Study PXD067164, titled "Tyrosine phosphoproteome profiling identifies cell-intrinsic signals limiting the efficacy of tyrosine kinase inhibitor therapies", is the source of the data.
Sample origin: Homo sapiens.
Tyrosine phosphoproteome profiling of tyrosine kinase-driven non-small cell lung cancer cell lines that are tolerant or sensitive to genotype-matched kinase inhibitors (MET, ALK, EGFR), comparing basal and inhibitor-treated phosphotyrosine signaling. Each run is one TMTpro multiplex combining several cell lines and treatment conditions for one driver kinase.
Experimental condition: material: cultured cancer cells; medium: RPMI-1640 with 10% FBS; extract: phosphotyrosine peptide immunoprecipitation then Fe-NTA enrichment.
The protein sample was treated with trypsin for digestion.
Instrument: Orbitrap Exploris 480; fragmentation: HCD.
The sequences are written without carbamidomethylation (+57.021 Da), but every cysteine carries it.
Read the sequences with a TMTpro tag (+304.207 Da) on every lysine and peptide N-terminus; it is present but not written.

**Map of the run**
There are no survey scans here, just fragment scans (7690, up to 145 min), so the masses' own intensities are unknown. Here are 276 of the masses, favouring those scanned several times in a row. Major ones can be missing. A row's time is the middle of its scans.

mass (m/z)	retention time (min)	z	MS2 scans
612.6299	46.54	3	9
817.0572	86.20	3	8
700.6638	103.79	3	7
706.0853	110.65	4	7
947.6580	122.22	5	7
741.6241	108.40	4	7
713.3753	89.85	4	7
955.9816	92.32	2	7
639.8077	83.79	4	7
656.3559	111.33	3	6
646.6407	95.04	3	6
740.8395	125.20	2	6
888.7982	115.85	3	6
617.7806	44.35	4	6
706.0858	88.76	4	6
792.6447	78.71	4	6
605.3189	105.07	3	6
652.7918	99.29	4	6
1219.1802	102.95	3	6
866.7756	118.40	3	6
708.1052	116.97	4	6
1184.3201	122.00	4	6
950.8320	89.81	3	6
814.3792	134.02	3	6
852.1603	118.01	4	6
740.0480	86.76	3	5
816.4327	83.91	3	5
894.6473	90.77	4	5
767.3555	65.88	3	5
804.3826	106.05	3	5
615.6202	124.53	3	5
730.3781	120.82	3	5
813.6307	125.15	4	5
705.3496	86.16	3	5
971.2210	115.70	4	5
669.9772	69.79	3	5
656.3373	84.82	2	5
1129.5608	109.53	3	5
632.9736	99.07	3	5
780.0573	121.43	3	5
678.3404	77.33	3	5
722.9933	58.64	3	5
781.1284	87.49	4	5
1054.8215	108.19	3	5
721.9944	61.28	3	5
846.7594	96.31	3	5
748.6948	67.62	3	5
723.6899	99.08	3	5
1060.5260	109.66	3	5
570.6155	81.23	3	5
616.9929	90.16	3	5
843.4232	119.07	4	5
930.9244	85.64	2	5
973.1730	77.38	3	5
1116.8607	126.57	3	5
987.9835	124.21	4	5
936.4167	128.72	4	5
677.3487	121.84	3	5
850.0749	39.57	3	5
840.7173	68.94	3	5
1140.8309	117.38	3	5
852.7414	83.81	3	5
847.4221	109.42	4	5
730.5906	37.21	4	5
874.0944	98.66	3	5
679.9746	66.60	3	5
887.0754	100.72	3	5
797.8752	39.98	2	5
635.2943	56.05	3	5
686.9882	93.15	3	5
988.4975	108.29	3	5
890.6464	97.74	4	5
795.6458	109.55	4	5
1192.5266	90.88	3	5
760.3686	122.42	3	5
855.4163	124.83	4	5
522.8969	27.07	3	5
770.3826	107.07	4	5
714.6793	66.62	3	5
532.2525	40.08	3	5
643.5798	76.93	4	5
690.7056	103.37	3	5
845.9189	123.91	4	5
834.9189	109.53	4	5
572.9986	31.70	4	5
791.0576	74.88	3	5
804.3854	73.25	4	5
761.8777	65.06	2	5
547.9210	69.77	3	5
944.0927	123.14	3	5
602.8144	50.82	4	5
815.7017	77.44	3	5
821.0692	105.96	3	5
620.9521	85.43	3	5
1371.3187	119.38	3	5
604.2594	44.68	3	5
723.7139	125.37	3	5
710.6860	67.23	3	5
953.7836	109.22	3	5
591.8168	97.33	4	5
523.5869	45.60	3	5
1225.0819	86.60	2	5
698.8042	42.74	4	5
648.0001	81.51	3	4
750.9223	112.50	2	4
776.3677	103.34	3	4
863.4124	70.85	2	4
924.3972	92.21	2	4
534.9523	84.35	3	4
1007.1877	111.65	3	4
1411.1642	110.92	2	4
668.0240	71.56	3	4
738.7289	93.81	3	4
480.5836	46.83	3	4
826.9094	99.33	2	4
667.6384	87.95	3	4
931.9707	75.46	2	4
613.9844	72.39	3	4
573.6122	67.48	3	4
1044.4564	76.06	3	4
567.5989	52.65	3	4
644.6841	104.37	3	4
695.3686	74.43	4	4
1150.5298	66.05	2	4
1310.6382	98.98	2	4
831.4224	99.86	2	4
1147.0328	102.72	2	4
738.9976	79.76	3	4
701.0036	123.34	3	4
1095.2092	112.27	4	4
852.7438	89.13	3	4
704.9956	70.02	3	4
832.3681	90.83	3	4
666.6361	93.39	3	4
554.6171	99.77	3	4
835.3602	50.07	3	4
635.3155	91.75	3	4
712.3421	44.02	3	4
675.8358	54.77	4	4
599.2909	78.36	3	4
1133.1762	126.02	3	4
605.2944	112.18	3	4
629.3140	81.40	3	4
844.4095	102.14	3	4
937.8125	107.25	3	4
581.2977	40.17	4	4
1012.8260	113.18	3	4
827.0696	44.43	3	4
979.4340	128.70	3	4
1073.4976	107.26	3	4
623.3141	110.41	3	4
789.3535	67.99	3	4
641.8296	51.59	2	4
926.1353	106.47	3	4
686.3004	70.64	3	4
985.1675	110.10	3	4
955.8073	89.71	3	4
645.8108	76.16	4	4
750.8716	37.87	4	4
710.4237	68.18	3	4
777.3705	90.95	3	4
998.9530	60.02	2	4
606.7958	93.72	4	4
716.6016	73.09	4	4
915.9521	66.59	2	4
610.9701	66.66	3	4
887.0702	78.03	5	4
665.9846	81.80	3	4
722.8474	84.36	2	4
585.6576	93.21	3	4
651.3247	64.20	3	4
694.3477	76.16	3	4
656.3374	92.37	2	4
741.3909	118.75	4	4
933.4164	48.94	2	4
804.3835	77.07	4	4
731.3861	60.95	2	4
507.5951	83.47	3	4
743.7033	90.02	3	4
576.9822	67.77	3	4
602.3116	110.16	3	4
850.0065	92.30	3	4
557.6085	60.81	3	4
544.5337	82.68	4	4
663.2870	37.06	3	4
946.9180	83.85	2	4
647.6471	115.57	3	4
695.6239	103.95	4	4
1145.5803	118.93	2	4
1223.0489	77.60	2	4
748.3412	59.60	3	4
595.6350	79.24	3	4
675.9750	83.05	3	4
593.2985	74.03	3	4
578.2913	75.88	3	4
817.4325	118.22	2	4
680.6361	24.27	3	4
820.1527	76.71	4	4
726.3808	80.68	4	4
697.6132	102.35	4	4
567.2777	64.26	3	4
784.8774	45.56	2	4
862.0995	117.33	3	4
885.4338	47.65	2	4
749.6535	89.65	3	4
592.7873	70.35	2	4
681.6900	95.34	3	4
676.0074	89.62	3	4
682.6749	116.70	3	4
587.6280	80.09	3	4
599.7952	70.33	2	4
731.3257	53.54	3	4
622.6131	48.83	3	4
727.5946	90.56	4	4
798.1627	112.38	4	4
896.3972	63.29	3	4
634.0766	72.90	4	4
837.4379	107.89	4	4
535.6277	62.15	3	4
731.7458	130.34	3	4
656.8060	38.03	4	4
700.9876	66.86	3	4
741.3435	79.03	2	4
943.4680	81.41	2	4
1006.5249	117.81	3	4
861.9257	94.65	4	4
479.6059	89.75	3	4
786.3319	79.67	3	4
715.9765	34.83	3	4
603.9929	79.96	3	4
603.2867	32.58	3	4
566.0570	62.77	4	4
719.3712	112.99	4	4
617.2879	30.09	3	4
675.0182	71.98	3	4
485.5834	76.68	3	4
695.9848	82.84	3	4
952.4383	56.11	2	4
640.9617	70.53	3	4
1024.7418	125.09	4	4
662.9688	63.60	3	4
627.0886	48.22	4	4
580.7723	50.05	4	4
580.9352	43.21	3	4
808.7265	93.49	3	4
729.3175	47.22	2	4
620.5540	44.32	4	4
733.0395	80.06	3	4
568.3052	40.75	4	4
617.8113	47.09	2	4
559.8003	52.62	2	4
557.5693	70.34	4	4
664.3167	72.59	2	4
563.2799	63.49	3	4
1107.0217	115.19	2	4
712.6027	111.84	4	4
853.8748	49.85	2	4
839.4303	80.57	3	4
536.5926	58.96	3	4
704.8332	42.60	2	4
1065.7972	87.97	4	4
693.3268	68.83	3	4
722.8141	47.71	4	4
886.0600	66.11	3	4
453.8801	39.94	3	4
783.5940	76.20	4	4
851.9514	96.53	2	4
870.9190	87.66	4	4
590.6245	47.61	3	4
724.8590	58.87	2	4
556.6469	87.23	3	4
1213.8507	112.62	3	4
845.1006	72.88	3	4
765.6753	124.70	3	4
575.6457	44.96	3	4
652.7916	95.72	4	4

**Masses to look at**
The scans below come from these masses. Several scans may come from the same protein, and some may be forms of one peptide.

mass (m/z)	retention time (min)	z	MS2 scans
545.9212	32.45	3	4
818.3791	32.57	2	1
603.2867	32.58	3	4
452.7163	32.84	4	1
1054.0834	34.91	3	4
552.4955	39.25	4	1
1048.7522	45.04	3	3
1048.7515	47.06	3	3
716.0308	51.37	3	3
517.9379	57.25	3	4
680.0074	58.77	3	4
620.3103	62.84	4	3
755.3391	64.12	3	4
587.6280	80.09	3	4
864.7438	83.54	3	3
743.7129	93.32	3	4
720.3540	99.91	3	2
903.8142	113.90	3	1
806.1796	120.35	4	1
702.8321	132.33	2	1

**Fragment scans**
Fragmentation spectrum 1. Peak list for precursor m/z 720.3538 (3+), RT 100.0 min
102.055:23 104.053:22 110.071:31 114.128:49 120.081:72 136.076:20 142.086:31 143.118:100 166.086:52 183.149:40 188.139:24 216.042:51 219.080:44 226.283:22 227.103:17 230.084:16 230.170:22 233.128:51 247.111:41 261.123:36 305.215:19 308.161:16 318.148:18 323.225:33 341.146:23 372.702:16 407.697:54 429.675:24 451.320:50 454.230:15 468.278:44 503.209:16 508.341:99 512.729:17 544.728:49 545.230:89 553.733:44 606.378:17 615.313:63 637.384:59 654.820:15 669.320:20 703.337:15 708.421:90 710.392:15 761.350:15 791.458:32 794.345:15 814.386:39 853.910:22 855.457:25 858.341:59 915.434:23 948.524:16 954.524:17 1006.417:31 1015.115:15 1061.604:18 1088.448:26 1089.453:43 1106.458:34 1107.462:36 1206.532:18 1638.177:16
Hits:
- YM(+15.99)Y(+79.97)FTVVM(+15.99)AEGK (99%)
Peak annotations: immonium E (102.06) | immonium M (104.05) | immonium F (120.08) | immonium Y (136.08) | immonium Y(ph) (216.04) | whole tag (305.22) | int. VM(+15.99)A (318.15) | y1 (451.32) | b1 (468.28) | y2 (508.34) | b2 (615.31) | y3 (637.38) | y4 (708.42) | y5-CH4SO (791.46) | b3-CH4SO (794.35) | y5 (855.46) | b3 (858.34) | y6 (954.52) | b5-H2O (1088.45) | b5 (1106.46) | b5 M+1 (1107.46)

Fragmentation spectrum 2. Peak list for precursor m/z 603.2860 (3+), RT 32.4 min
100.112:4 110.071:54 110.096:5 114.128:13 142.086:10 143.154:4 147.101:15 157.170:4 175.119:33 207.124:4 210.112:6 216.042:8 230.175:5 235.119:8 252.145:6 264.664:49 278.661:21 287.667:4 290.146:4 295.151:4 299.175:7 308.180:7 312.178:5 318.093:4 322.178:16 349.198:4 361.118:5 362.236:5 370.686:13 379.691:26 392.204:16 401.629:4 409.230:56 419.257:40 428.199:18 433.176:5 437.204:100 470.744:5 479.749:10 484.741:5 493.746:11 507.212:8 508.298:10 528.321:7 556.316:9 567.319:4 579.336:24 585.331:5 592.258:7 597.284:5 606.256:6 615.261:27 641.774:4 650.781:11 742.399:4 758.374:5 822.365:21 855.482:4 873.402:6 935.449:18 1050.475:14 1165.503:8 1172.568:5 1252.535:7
Hits:
- GGHSDDLY(+79.97)AVPHR (99%)
Peak annotations: immonium H (110.07) | y1 (175.12) | int. PH-CO (207.12) | immonium Y(ph) (216.04) | int. PH (235.12) | b3++ (278.66) | y2-NH3 (295.15) | y2 (312.18) | int. SDD (318.09) | b4++ (322.18) | b1 (362.24) | b5-H2O++ (370.69) | b5++ (379.69) | y3-NH3 (392.20) | y3 (409.23) | b2 (419.26) | b6-H2O++ (428.20) | b6++ (437.20) | b7-H2O++ (484.74) | b7++ (493.75) | y4 (508.30) | a3 (528.32) | b3 (556.32) | y5 (579.34) | precursor-H2O+++ (597.28) | b8-H2O++ (606.26) | b8++ (615.26) | b9-H2O++ (641.77) | b9++ (650.78) | b5 (758.37) | y6 (822.37) | b6 (873.40) | y7 (935.45) | y8 (1050.48) | y9 (1165.50) | y10 (1252.54)

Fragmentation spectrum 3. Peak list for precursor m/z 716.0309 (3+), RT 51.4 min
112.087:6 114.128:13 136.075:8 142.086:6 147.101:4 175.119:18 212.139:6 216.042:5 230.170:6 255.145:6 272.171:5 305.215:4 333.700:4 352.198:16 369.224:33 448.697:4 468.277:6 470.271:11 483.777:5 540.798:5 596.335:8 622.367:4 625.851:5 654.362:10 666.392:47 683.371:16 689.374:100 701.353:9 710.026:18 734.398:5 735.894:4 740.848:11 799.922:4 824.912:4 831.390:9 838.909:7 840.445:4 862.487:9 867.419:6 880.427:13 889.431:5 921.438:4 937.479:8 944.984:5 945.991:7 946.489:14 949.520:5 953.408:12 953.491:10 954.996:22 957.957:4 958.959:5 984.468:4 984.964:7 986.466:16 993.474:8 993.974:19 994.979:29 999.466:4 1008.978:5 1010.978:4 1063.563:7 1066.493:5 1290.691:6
Hits:
- YQY(+79.97)GGLNSGRPVTPPR (90%)
- Y(+79.97)QYGGLNSGRPVTPPR (5%)
Peak annotations for the leading candidate: immonium R-NH3 (112.09) | immonium Y (136.08) | y1 (175.12) | immonium Y(ph) (216.04) | y2-NH3 (255.15) | y2 (272.17) | whole tag (305.22) | y6++ (333.70) | y3-NH3 (352.20) | y3 (369.22) | b1 (468.28) | y4 (470.27) | y9++ (483.78) | y10++ (540.80) | b2 (596.34) | y12++ (625.85) | y13++ (654.36) | y6 (666.39) | precursor-H3PO4+++ (683.37) | precursor-H2O+++ (710.03) | b10++ (740.85) | y15-NH3++ (831.39) | b12++ (838.91) | y8-NH3 (862.49) | b13-H2O++ (880.43) | b13++ (889.43) | y9-NH3 (949.52) | b5 (953.41) | y10-NH3 (1063.56) | b6 (1066.49) | y13-NH3 (1290.69)

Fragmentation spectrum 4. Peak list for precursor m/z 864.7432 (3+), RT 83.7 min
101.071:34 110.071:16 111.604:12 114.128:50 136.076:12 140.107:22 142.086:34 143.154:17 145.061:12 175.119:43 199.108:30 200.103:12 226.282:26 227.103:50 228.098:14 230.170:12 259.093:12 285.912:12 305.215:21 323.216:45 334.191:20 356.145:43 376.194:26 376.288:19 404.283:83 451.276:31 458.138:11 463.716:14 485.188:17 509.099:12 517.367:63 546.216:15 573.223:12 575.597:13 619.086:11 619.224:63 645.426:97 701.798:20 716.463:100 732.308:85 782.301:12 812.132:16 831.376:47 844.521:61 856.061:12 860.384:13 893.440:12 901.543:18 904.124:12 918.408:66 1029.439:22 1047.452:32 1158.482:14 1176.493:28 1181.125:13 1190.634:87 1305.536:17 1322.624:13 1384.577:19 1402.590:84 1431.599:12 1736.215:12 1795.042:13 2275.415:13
Hits:
- VLQAQGSSDPEEESVLY(+79.97)SNR (99%)
Peak annotations: immonium Q (101.07) | immonium Y (136.08) | int. GS (145.06) | y1 (175.12) | int. PE-CO (199.11) | int. QA (200.10) | int. PE (227.10) | int. EE (259.09) | whole tag (305.22) | int. PEE (356.15) | y3 (376.19) | a1 (376.29) | b1 (404.28) | int. PEEE (485.19) | b2 (517.37) | y4 (619.22) | b3 (645.43) | y11++ (701.80) | b4 (716.46) | y5 (732.31) | y6 (831.38) | b5 (844.52) | b6 (901.54) | y7 (918.41) | y8-H2O (1029.44) | y8 (1047.45) | y9-H2O (1158.48) | y9 (1176.49) | b9 (1190.63) | y10 (1305.54) | y11-H2O (1384.58) | y11 (1402.59)

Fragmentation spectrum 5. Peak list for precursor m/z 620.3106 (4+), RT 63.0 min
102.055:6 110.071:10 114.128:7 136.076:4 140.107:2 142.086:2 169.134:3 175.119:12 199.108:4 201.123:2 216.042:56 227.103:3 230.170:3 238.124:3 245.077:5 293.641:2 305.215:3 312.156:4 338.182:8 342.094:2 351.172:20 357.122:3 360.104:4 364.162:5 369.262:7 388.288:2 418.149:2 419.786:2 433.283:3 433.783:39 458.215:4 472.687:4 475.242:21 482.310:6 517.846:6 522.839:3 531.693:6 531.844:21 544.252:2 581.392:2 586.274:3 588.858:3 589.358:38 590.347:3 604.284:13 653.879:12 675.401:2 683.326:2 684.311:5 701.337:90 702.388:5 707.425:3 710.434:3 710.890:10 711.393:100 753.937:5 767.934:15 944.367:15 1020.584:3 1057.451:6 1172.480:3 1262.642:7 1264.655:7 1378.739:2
Hits:
- KEPVDEDLY(+79.97)PEHYR (99%)
Peak annotations: immonium E (102.06) | immonium H (110.07) | immonium Y (136.08) | y1 (175.12) | int. EP-CO (199.11) | immonium Y(ph) (216.04) | int. EP (227.10) | y3++ (238.12) | int. DE (245.08) | y4-H2O++ (293.64) | whole tag (305.22) | int. PVD (312.16) | y2 (338.18) | int. DED-H2O (342.09) | y5++ (351.17) | int. LY(+79.97) (357.12) | int. DED (360.10) | int. PEH (364.16) | b1++ (369.26) | b2++ (433.78) | y3-NH3 (458.22) | y6++ (472.69) | y3 (475.24) | b3++ (482.31) | b4-H2O++ (522.84) | b4++ (531.84) | y4-H2O (586.27) | b5++ (589.36) | y4 (604.28) | b6++ (653.88) | y5-H2O (683.33) | y5-NH3 (684.31) | y5 (701.34) | b7-H2O++ (702.39) | b7++ (711.39) | b8++ (767.93) | y6 (944.37) | y7 (1057.45) | y8 (1172.48)

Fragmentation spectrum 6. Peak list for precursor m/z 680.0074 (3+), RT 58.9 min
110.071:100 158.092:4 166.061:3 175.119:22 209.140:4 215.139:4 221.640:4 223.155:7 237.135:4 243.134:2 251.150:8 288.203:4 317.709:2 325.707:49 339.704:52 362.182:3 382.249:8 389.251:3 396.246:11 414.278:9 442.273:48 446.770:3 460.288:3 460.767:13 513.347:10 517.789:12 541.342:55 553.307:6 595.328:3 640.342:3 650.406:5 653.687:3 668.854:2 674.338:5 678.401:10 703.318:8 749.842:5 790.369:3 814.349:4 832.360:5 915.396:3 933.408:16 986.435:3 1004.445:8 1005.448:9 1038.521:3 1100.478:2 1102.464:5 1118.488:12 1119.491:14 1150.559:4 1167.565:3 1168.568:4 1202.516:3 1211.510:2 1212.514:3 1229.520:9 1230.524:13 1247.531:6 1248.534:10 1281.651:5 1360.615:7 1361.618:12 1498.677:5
Hits:
- HVHLENATEY(+79.97)ATLR (99%)
Peak annotations: immonium H (110.07) | y1-NH3 (158.09) | y1 (175.12) | int. VH-CO (209.14) | int. TL (215.14) | b1++ (221.64) | int. HL-CO (223.16) | int. VH (237.14) | int. LE (243.13) | int. HL (251.15) | y2 (288.20) | b3++ (339.70) | y3 (389.25) | b4++ (396.25) | a1 (414.28) | b1 (442.27) | y4 (460.29) | b5++ (460.77) | a2 (513.35) | b6++ (517.79) | b2 (541.34) | b7++ (553.31) | a3 (650.41) | precursor-NH3+++ (674.34) | b3 (678.40) | y5 (703.32) | y13-NH3++ (790.37) | y6-H2O (814.35) | y6 (832.36) | y7-H2O (915.40) | y7 (933.41) | y8-H2O (986.44) | y8 (1004.45) | y8 M+1 (1005.45) | y9-H2O (1100.48) | y9 (1118.49) | y9 M+1 (1119.49) | y10-H2O (1229.52) | y10-H2O M+1 (1230.52) | y10 (1247.53) | y11 (1360.62)

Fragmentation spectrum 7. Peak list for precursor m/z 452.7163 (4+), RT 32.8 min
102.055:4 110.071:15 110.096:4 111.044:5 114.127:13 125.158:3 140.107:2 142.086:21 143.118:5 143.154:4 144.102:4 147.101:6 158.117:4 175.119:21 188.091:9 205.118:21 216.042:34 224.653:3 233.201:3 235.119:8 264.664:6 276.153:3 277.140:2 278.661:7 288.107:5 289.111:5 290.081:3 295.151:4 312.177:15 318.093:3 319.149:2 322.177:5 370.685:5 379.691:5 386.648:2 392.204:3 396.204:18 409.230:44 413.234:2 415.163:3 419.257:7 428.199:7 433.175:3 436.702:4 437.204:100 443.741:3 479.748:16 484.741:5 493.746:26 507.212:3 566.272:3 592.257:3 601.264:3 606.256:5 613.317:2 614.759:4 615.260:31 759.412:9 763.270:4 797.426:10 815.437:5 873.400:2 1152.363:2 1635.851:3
Same neutral mass as scan 2, at another charge and at about the same time. The peaks in common include that scan's b5++, b6, b6++, b7++, b8++, y1, y2 and y3.
Hits:
- GGHSDDLY(+79.97)AVPHR (99%)
Peak annotations: immonium H (110.07) | y1 (175.12) | y3++ (205.12) | immonium Y(ph) (216.04) | int. PH (235.12) | b3++ (278.66) | y2-NH3 (295.15) | y2 (312.18) | int. SDD (318.09) | b4++ (322.18) | b5-H2O++ (370.69) | b5++ (379.69) | y3-NH3 (392.20) | y3 (409.23) | b2 (419.26) | b6-H2O++ (428.20) | b6++ (437.20) | b7-H2O++ (484.74) | b7++ (493.75) | b8-H2O++ (606.26) | b8++ (615.26) | b6 (873.40)

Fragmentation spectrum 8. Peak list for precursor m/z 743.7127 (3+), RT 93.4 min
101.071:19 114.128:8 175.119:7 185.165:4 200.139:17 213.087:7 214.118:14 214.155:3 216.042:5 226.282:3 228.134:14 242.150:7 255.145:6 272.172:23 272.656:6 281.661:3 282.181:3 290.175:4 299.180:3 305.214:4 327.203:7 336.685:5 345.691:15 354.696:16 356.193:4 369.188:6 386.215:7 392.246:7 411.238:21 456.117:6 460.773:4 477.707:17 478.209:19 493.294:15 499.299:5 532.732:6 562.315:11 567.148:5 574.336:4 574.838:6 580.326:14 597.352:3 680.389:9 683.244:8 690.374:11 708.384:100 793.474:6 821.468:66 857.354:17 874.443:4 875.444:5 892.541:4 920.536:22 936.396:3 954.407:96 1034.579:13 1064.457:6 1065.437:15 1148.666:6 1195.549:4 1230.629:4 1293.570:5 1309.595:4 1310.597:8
Hits:
- STSQLVNLQPDY(+79.97)INPR (99%)
Peak annotations: immonium Q (101.07) | y1 (175.12) | int. NL-CO (200.14) | int. PD (213.09) | int. VN (214.12) | int. QL-CO (214.16) | immonium Y(ph) (216.04) | int. NL (228.13) | int. QL (242.15) | y2-NH3 (255.15) | y2 (272.17) | whole tag (305.21) | int. LVN (327.20) | int. NLQ (356.19) | y3-NH3 (369.19) | y3 (386.22) | b1 (392.25) | int. PDY(+79.97) (456.12) | y7++ (477.71) | y7++ M+1 (478.21) | b2 (493.29) | y4 (499.30) | y8-H2O++ (532.73) | b3-H2O (562.32) | b3 (580.33) | a4 (680.39) | int. PDY(+79.97)IN (683.24) | b4-H2O (690.37) | b4 (708.38) | a5 (793.47) | b5 (821.47) | y6 (857.35) | a6 (892.54) | b6 (920.54) | y7-H2O (936.40) | y7 (954.41) | b7 (1034.58) | y8-H2O (1064.46) | y8-NH3 (1065.44) | y9 (1195.55) | y10 (1309.60)

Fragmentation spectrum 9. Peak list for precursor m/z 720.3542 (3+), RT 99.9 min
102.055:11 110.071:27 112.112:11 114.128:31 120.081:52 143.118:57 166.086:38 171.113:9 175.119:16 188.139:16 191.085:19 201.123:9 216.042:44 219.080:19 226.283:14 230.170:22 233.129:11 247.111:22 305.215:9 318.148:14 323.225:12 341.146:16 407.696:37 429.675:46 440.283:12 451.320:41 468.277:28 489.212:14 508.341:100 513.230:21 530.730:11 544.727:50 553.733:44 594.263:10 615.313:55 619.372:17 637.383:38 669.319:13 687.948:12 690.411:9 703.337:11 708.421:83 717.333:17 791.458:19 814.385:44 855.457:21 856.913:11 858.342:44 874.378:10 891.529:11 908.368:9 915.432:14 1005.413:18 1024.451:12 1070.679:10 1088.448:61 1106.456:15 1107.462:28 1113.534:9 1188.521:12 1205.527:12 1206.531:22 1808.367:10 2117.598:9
Same precursor as scan 1 and at about the same time. Shared peaks include that scan's b2, b3, b5, y1, y2, y3, y4 and y5.
Hits:
- YM(+15.99)Y(+79.97)FTVVM(+15.99)AEGK (99%)
Peak annotations: immonium E (102.06) | immonium F (120.08) | immonium Y(ph) (216.04) | whole tag (305.22) | int. VM(+15.99)A (318.15) | a1 (440.28) | y1 (451.32) | b1 (468.28) | y2 (508.34) | b2 (615.31) | y3-H2O (619.37) | y3 (637.38) | y4-H2O (690.41) | y4 (708.42) | y5-CH4SO (791.46) | y5 (855.46) | b3 (858.34) | b4 (1005.41) | b5-H2O (1088.45) | b5 (1106.46) | b6 (1205.53)

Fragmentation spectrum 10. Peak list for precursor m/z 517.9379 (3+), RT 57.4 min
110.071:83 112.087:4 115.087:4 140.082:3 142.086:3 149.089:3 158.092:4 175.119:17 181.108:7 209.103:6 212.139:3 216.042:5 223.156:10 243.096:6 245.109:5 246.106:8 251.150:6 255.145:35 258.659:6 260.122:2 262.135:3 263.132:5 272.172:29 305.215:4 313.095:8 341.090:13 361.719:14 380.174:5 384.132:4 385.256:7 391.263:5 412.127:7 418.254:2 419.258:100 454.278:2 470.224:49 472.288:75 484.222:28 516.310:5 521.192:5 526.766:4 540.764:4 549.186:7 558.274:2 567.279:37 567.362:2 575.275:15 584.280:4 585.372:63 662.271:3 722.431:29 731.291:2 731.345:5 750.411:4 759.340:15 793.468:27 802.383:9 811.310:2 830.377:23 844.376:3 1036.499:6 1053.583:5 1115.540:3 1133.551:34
Hits:
- NPY(+79.97)AHISIPR (99%)
Peak annotations: immonium H (110.07) | immonium R-NH3 (112.09) | y1-NH3 (158.09) | y1 (175.12) | int. AH-CO (181.11) | int. AH (209.10) | immonium Y(ph) (216.04) | int. HI-CO (223.16) | int. HI (251.15) | y2-NH3 (255.15) | y2 (272.17) | whole tag (305.22) | int. PY(+79.97)-CO (313.10) | int. PY(+79.97) (341.09) | y6++ (361.72) | y3 (385.26) | a1 (391.26) | int. PY(+79.97)A (412.13) | b1 (419.26) | y4-H2O (454.28) | y4 (472.29) | b5++ (484.22) | b2 (516.31) | b6++ (540.76) | int. PY(+79.97)AH (549.19) | y9-H2O++ (558.27) | y9++ (567.28) | y5-H2O (567.36) | b7-H2O++ (575.28) | b7++ (584.28) | y5 (585.37) | int. PY(+79.97)AHI (662.27) | y6 (722.43) | a3 (731.35) | b3 (759.34) | y7 (793.47) | a4 (802.38) | b4 (830.38) | y8 (1036.50) | y9-H2O (1115.54) | y9 (1133.55)

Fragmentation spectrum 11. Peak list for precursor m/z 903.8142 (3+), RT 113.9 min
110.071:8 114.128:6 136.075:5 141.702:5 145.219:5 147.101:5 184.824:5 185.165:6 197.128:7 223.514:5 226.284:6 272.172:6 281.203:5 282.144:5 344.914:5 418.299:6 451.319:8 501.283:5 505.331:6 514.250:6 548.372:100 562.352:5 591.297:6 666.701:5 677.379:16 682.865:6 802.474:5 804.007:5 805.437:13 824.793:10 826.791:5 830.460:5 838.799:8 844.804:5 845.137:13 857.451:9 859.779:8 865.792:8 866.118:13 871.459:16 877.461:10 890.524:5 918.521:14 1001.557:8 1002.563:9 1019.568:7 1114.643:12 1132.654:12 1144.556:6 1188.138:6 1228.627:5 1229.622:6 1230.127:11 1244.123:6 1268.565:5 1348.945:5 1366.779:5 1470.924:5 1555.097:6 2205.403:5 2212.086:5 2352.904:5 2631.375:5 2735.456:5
Hits:
- LSGDQITLPTTVDY(+79.97)SSVPK (80%)
- LSGDQITLPTT(+79.97)VDYSSVPK (5%)
Peak annotations for the leading candidate: immonium Y (136.08) | b1 (418.30) | y1 (451.32) | b2 (505.33) | int. PTTVD (514.25) | y2 (548.37) | b3 (562.35) | b4 (677.38) | b5 (805.44) | a6 (890.52) | b6 (918.52) | b7-H2O (1001.56) | b7-H2O M+1 (1002.56) | b7 (1019.57) | b8-H2O (1114.64) | b8 (1132.65)

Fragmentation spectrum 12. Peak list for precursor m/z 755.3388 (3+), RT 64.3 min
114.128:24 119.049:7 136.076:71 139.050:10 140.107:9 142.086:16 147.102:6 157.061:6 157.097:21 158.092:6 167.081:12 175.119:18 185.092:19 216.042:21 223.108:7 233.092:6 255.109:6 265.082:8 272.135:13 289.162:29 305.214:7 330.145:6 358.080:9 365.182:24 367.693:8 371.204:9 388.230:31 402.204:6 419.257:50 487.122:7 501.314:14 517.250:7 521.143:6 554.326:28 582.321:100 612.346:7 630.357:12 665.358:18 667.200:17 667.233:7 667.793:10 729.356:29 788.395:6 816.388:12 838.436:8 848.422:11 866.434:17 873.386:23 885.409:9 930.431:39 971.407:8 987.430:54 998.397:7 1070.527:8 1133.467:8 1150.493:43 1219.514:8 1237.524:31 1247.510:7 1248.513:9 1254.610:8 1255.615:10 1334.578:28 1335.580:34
Hits:
- NYM(+15.99)SNPSYNY(+79.97)EIVNR (99%)
Peak annotations: immonium Y (136.08) | int. PS-CO (157.10) | y1-NH3 (158.09) | int. PS-H2O (167.08) | y1 (175.12) | int. PS (185.09) | immonium Y(ph) (216.04) | y2-NH3 (272.14) | y2 (289.16) | whole tag (305.21) | int. NY(+79.97) (358.08) | y3-NH3 (371.20) | y3 (388.23) | b1 (419.26) | int. NY(+79.97)E (487.12) | y4 (501.31) | int. YNY(+79.97) (521.14) | a2 (554.33) | b2 (582.32) | y5-H2O (612.35) | y5 (630.36) | b3-CH4SO (665.36) | y10++ (667.79) | b3 (729.36) | a4 (788.40) | b4 (816.39) | b5-CH4SO (866.43) | y6 (873.39) | b5 (930.43) | y7 (987.43) | y8-NH3 (1133.47) | y8 (1150.49) | y9-H2O (1219.51) | y9 (1237.52) | y10 (1334.58) | y10 M+1 (1335.58)

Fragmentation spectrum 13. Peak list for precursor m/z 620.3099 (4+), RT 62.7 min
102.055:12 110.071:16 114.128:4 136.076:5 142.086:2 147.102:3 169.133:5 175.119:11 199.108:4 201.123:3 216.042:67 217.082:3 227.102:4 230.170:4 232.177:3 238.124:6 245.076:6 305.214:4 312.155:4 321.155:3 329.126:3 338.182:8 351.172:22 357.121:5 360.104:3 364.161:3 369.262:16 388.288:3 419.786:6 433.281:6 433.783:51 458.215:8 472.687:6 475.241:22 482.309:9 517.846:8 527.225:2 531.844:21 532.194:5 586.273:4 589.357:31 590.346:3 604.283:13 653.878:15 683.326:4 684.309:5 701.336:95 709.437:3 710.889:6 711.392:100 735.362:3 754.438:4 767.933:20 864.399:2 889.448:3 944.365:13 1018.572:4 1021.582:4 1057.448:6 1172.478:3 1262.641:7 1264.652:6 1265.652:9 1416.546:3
The same precursor as scan 5 and at about the same time. The peaks in common include scan 5's y3++, y4, y5, y5++, y6, y6++, y7 and y8.
Hits:
- KEPVDEDLY(+79.97)PEHYR (99%)
Peak annotations: immonium E (102.06) | immonium H (110.07) | immonium Y (136.08) | y1 (175.12) | int. EP-CO (199.11) | immonium Y(ph) (216.04) | int. DE-CO (217.08) | int. EP (227.10) | y3++ (238.12) | int. DE (245.08) | whole tag (305.21) | int. PVD (312.16) | y2-NH3 (321.16) | int. LY(+79.97)-CO (329.13) | y2 (338.18) | y5++ (351.17) | int. LY(+79.97) (357.12) | int. DED (360.10) | int. PEH (364.16) | b1++ (369.26) | b2++ (433.78) | y3-NH3 (458.22) | y6++ (472.69) | y3 (475.24) | b3++ (482.31) | int. PEHY (527.23) | b4++ (531.84) | y4-H2O (586.27) | b5++ (589.36) | y4 (604.28) | b6++ (653.88) | y5-H2O (683.33) | y5-NH3 (684.31) | y5 (701.34) | b7++ (711.39) | b8++ (767.93) | b9++ (889.45) | y6 (944.37) | y7 (1057.45) | y8 (1172.48) | y10 (1416.55)

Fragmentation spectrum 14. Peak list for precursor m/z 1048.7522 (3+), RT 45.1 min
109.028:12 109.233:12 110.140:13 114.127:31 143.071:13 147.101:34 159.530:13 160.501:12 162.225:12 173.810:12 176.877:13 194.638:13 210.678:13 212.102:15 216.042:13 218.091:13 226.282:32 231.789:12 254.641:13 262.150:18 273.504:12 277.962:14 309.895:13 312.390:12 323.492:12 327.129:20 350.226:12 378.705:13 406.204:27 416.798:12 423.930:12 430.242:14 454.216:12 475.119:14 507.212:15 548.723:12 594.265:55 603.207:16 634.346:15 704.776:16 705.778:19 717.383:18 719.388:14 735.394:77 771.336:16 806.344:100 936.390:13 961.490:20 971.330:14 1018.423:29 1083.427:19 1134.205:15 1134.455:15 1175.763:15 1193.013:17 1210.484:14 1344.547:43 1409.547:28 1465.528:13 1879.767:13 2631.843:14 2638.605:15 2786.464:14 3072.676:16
Hits:
- QNSTPESDY(+79.97)DNTPNDM(+15.99)EPDGMGSSR (75%)
- QNSTPES(+79.97)DYDNTPNDM(+15.99)EPDGMGSSR (5%)
Peak annotations for the leading candidate: immonium Y(ph) (216.04) | y2 (262.15) | int. PND (327.13) | y4 (406.20) | y6 (594.27) | int. PNDM(+15.99)E (603.21) | b3 (634.35) | y13++ (704.78) | b4-H2O (717.38) | b4 (735.39) | y8 (806.34) | b6 (961.49) | y10-CH4SO (1018.42) | y13-CH4SO (1344.55)

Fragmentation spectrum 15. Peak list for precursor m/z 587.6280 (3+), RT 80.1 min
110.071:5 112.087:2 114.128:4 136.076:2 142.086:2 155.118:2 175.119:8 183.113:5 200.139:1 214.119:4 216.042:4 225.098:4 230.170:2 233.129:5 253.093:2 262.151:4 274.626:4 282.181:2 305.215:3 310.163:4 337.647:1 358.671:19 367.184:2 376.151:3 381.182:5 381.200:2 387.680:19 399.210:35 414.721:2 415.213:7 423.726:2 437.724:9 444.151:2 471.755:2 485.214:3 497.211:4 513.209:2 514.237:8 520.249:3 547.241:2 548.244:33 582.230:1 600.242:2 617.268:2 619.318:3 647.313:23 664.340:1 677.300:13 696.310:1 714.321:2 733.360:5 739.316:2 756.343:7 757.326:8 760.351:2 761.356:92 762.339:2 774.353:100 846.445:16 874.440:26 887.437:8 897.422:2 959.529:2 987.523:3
Hits:
- Y(+79.97)VNILPYDHSR (99%)
Peak annotations: immonium H (110.07) | immonium R-NH3 (112.09) | immonium Y (136.08) | y1 (175.12) | int. VN (214.12) | immonium Y(ph) (216.04) | int. HS (225.10) | int. DH (253.09) | y2 (262.15) | whole tag (305.22) | int. PYD (376.15) | y3-H2O (381.20) | y6++ (387.68) | y3 (399.21) | y4-NH3 (497.21) | int. PYDH (513.21) | y4 (514.24) | a1 (520.25) | b1 (548.24) | int. PYDHS (600.24) | a2 (619.32) | b2 (647.31) | y5 (677.30) | a3 (733.36) | y6-H2O (756.34) | y6-NH3 (757.33) | b3 (761.36) | y6 (774.35) | a4 (846.45) | b4 (874.44) | y7 (887.44) | a5 (959.53) | b5 (987.52)

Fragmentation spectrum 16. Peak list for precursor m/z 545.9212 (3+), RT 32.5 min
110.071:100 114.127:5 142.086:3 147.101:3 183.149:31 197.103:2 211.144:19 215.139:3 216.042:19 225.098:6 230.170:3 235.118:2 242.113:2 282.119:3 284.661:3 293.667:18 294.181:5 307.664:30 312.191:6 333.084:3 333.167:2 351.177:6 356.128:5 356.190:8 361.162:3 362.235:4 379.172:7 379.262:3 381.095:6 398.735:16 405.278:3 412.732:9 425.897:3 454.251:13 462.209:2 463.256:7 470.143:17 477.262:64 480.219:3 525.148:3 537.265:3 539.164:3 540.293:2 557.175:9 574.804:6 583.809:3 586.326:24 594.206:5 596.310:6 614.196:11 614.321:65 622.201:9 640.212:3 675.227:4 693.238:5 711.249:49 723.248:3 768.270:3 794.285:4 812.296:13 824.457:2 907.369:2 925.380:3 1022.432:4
Hits:
- GDHPLTPGSHY(+79.97)A (99%)
Peak annotations: immonium H (110.07) | int. PL-CO (183.15) | int. SH-CO (197.10) | int. PL (211.14) | int. LT (215.14) | immonium Y(ph) (216.04) | int. SH (225.10) | int. HP (235.12) | int. PGS (242.11) | int. GSH (282.12) | int. PLT-H2O (294.18) | b3++ (307.66) | int. PLT (312.19) | y2 (333.08) | y6++ (356.13) | b4++ (356.19) | b1 (362.24) | int. PGSH (379.17) | int. HY(+79.97) (381.10) | b5++ (412.73) | b6-H2O++ (454.25) | b6++ (463.26) | y3 (470.14) | b2 (477.26) | int. GSHY(+79.97) (525.15) | y4-H2O (539.16) | b8++ (540.29) | y4 (557.18) | b9-H2O++ (574.80) | b9++ (583.81) | a3 (586.33) | b3-H2O (596.31) | y5 (614.20) | b3 (614.32) | int. PGSHY(+79.97) (622.20) | y6-H2O (693.24) | y6 (711.25) | y7-H2O (794.29) | y7 (812.30) | b5 (824.46) | y8-H2O (907.37) | y8 (925.38) | y9 (1022.43)

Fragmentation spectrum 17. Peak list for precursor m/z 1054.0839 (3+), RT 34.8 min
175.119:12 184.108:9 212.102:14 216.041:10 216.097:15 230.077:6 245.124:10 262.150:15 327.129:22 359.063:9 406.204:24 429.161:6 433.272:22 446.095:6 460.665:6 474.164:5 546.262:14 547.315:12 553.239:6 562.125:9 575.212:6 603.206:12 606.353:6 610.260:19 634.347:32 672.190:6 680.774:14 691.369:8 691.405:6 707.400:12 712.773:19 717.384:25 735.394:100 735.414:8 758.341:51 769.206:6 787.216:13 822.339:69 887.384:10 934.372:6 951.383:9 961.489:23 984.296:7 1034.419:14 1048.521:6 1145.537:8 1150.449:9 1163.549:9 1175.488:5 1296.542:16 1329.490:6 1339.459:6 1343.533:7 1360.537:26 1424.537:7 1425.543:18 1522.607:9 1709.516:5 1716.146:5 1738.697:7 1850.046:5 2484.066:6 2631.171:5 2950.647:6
Hits:
- QNSTPESDY(+79.97)DNTPNDM(+15.99)EPDGM(+15.99)GSSR (75%)
- QNSTPESDYDNT(+79.97)PNDM(+15.99)EPDGM(+15.99)GSSR (25%)
Peak annotations for the leading candidate: y1 (175.12) | int. PN-CO (184.11) | int. PN (212.10) | immonium Y(ph) (216.04) | int. NT (216.10) | int. DN (230.08) | y2-NH3 (245.12) | y2 (262.15) | int. PND (327.13) | int. DY(+79.97) (359.06) | y4 (406.20) | int. PESD (429.16) | b1 (433.27) | int. SDY(+79.97) (446.10) | int. PNDM(+15.99) (474.16) | y6-CH4SO (546.26) | b2 (547.32) | y5 (553.24) | int. PNDM(+15.99)E (603.21) | a3 (606.35) | y6 (610.26) | b3 (634.35) | int. PESDY(+79.97) (672.19) | y13-CH4SO++ (680.77) | a4 (707.40) | y13++ (712.77) | b4-H2O (717.38) | b4 (735.39) | y8-CH4SO (758.34) | int. PESDY(+79.97)D (787.22) | y8 (822.34) | y9-CH4SO (887.38) | y9 (951.38) | b6 (961.49) | y10-CH4SO (1034.42) | b7 (1048.52) | b8-H2O (1145.54) | b8 (1163.55) | y13-CH4SO (1360.54) | y13 (1424.54)

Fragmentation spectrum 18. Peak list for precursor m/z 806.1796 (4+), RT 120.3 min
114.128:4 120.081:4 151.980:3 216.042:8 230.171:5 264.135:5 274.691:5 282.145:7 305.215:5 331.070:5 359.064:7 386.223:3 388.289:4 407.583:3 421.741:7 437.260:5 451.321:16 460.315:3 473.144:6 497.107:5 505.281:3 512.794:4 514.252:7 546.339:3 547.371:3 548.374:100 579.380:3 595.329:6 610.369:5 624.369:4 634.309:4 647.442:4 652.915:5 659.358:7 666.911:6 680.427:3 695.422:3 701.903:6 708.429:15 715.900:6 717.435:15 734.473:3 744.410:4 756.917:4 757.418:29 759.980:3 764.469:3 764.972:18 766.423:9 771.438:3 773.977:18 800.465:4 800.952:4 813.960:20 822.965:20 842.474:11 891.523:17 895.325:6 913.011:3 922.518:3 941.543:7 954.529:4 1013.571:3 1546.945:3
Hits:
- KLS(+79.97)GDQITLPTTVDY(+79.97)SSVPK (75%)
- KLS(+79.97)GDQITLPT(+79.97)TVDYSSVPK (10%)
- KLS(+79.97)GDQITLPTT(+79.97)VDYSSVPK (5%)
Peak annotations for the leading candidate: immonium Y(ph) (216.04) | y2++ (274.69) | whole tag (305.22) | int. Y(+79.97)S (331.07) | int. DY(+79.97) (359.06) | y1 (451.32) | b3-H3PO4++ (460.32) | int. PTTVD (514.25) | b5-H3PO4++ (546.34) | y2 (548.37) | b5++ (595.33) | b6-H3PO4++ (610.37) | y3 (647.44) | b6++ (659.36) | b7-H3PO4++ (666.91) | b7++ (715.90) | y4 (734.47) | b8-H2O++ (757.42) | b8++ (766.42) | b9-H3PO4++ (773.98) | b9-H2O++ (813.96) | b9++ (822.97) | b11-H2O++ (913.01) | b9-H3PO4 (1546.95)

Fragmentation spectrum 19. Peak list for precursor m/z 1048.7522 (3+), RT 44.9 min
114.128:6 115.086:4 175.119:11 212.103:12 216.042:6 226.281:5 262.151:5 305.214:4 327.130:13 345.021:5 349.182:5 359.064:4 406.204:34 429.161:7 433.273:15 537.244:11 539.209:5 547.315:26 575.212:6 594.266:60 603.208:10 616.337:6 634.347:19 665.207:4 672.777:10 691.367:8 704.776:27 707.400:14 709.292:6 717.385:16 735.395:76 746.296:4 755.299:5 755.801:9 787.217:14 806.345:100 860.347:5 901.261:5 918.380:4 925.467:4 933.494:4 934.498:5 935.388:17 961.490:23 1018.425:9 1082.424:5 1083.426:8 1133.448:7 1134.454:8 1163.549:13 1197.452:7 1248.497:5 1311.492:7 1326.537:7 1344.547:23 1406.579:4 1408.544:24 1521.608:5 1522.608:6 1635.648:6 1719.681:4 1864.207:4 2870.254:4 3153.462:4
Hits:
- QNSTPESDY(+79.97)DNTPNDM(+15.99)EPDGMGSSR (99%)
Peak annotations: y1 (175.12) | int. PN (212.10) | immonium Y(ph) (216.04) | y2 (262.15) | whole tag (305.21) | int. PND (327.13) | y3 (349.18) | int. DY(+79.97) (359.06) | y4 (406.20) | int. PESD (429.16) | b1 (433.27) | y5 (537.24) | b2 (547.32) | y6 (594.27) | int. PNDM(+15.99)E (603.21) | b3-H2O (616.34) | b3 (634.35) | y13-CH4SO++ (672.78) | y13++ (704.78) | a4 (707.40) | y7 (709.29) | b4-H2O (717.39) | b4 (735.40) | y14-H2O++ (746.30) | y14++ (755.30) | int. PESDY(+79.97)D (787.22) | y8 (806.35) | a6 (933.49) | y9 (935.39) | b6 (961.49) | y10-CH4SO (1018.43) | y10 (1082.42) | y11-CH4SO (1133.45) | y11-CH4SO M+1 (1134.45) | b8 (1163.55) | y11 (1197.45) | y12 (1311.49) | y13-CH4SO (1344.55) | b9 (1406.58) | y13 (1408.54) | b10 (1521.61) | b10 M+1 (1522.61) | b11 (1635.65) | b12-NH3 (1719.68)

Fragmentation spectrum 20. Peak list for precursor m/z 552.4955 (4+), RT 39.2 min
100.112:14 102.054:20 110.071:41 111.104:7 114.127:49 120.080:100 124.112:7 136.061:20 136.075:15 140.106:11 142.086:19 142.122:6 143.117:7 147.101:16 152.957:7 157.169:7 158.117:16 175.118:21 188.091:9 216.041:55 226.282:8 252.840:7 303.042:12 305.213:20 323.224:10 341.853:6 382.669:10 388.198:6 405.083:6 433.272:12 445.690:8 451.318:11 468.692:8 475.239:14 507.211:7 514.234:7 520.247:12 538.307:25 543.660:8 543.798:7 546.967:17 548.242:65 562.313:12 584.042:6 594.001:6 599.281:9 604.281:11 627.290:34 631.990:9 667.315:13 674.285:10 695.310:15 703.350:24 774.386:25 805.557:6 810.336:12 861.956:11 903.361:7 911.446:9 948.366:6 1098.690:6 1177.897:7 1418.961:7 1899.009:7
Hits:
- Y(+79.97)FDGSGGNNHAVEHYR (99%)
Peak annotations: immonium E (102.05) | immonium H (110.07) | immonium F (120.08) | immonium Y (136.08) | y1 (175.12) | immonium Y(ph) (216.04) | whole tag (305.21) | y3 (475.24) | a1 (520.25) | b1 (548.24) | y4 (604.28) | y11++ (627.29) | a2 (667.32) | b2 (695.31) | y5 (703.35) | y6 (774.39) | b3 (810.34) | y7 (911.45)

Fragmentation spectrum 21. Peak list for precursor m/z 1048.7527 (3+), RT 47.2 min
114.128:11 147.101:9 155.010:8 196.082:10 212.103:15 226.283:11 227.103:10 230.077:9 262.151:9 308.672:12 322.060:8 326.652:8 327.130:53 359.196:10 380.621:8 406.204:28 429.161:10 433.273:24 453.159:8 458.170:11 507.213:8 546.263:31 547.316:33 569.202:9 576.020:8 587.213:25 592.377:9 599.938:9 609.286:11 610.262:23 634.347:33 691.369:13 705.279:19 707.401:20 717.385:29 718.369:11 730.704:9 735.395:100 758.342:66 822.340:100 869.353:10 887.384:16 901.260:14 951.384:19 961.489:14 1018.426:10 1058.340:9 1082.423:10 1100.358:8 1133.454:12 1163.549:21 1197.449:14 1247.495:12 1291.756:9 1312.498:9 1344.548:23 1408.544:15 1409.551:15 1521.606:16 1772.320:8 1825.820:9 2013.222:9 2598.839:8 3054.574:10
The same precursor as scan 19, but 2 min later. A modification may sit on another residue here, which would move the fragments between the two sites. Shared peaks include that scan's b6, b8, b10, y2, y4, y10, y11 and y13.
Hits:
- QNSTPESDY(+79.97)DNTPNDMEPDGM(+15.99)GSSR (95%)
Peak annotations: int. PN (212.10) | int. PE (227.10) | int. DN (230.08) | y2 (262.15) | int. PND (327.13) | y4 (406.20) | int. PESD (429.16) | b1 (433.27) | int. PNDM (458.17) | y6-CH4SO (546.26) | b2 (547.32) | int. PNDME (587.21) | y6 (610.26) | b3 (634.35) | a4 (707.40) | b4-H2O (717.39) | b4-NH3 (718.37) | b4 (735.40) | y8-CH4SO (758.34) | y8 (822.34) | y9-CH4SO (887.38) | y9 (951.38) | b6 (961.49) | y10-CH4SO (1018.43) | y10 (1082.42) | y11-CH4SO (1133.45) | b8 (1163.55) | y11 (1197.45) | y12-CH4SO (1247.50) | y13-CH4SO (1344.55) | y13 (1408.54) | y13 M+1 (1409.55) | b10 (1521.61)

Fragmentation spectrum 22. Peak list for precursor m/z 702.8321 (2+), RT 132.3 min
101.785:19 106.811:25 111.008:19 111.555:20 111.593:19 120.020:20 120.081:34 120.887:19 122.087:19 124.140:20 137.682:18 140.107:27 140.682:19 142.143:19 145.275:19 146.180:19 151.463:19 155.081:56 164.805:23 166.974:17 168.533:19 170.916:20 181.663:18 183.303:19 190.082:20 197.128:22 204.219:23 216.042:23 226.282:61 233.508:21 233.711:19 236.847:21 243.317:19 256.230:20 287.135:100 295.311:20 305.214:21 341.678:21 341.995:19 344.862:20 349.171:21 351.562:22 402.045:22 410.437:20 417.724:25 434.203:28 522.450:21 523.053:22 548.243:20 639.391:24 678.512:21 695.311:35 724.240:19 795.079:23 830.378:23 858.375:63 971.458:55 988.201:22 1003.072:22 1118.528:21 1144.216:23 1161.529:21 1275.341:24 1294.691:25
Hits:
- Y(+79.97)FYLFPGN (99%)
Peak annotations: immonium F (120.08) | y2 (190.08) | immonium Y(ph) (216.04) | y3 (287.14) | whole tag (305.21) | y4 (434.20) | b1 (548.24) | b2 (695.31) | a3 (830.38) | b3 (858.38) | b4 (971.46) | b5 (1118.53)

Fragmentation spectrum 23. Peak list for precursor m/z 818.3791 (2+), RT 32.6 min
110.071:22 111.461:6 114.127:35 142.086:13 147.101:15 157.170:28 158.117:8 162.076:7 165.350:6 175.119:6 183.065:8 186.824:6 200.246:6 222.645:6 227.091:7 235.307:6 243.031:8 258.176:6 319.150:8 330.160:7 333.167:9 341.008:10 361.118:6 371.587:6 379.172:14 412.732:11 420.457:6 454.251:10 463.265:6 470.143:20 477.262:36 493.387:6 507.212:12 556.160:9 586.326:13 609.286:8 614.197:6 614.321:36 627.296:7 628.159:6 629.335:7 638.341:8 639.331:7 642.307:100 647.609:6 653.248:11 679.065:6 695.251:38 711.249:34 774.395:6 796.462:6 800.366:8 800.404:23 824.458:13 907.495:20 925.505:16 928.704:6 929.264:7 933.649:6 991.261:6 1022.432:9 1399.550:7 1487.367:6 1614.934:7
Same neutral mass as scan 16, at another charge and at about the same time. The peaks in common include scan 16's b2, b3, b5, y3, y5, y6 and y9.
Hits:
- GDHPLTPGSHY(+79.97)A (99%)
Peak annotations: immonium H (110.07) | int. PGSH (379.17) | b6-H2O++ (454.25) | y3 (470.14) | b2 (477.26) | a3 (586.33) | y5 (614.20) | b3 (614.32) | y6 (711.25) | a5 (796.46) | b5 (824.46) | b6-H2O (907.50) | b6 (925.51) | y9 (1022.43)

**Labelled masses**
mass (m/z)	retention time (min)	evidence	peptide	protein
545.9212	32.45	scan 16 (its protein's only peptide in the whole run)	GDHPLTPGSHY(+79.97)A	ORAI1 (rests on one peptide)
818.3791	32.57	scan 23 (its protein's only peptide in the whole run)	GDHPLTPGSHY(+79.97)A	ORAI1 (rests on one peptide)
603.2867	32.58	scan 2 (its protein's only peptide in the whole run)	GGHSDDLY(+79.97)AVPHR	CEP89 (rests on one peptide)
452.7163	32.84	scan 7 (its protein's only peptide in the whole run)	GGHSDDLY(+79.97)AVPHR	CEP89 (rests on one peptide)
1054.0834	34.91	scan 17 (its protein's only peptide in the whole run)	QNSTPESDY(+79.97)DNTPNDM(+15.99)EPDGM(+15.99)GSSR (site uncertain)	GIT2 (rests on one peptide)
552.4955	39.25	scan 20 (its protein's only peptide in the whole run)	Y(+79.97)FDGSGGNNHAVEHYR	USP5 (rests on one peptide)
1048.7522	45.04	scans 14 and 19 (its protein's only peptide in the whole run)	QNSTPESDY(+79.97)DNTPNDM(+15.99)EPDGMGSSR	GIT2 (rests on one peptide)
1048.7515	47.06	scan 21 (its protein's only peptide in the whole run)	QNSTPESDY(+79.97)DNTPNDMEPDGM(+15.99)GSSR	GIT2 (rests on one peptide)
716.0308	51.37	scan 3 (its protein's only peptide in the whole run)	YQY(+79.97)GGLNSGRPVTPPR (site uncertain)	PPP1CB (rests on one peptide)
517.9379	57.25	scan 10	NPY(+79.97)AHISIPR	CYSRT1
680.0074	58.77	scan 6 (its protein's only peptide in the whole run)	HVHLENATEY(+79.97)ATLR	C11orf52 (rests on one peptide)
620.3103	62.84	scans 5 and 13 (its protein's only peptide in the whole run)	KEPVDEDLY(+79.97)PEHYR	DNMT1 (rests on one peptide)
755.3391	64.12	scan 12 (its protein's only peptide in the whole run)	NYM(+15.99)SNPSYNY(+79.97)EIVNR	DYNC1H1 (rests on one peptide)
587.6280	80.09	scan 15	Y(+79.97)VNILPYDHSR	PTPRA
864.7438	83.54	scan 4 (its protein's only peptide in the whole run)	VLQAQGSSDPEEESVLY(+79.97)SNR	TOMM34 (rests on one peptide)
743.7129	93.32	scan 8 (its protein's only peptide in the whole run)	STSQLVNLQPDY(+79.97)INPR	FAM120B (rests on one peptide)
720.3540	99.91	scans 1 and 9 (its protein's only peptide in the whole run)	YM(+15.99)Y(+79.97)FTVVM(+15.99)AEGK	PHLDA1 (rests on one peptide)
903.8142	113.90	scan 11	LSGDQITLPTTVDY(+79.97)SSVPK (site uncertain)	EBAG9
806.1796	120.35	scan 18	KLS(+79.97)GDQITLPTTVDY(+79.97)SSVPK (site uncertain)	EBAG9
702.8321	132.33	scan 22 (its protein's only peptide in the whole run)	Y(+79.97)FYLFPGN	CASP4 (or a close relative) (rests on one peptide)

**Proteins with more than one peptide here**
- Scans 11 and 18: 2 peptides of Receptor-binding cancer antigen expressed on SiSo cells (EBAG9, O00559). These scans cover residues 34-53 of its 213 residues.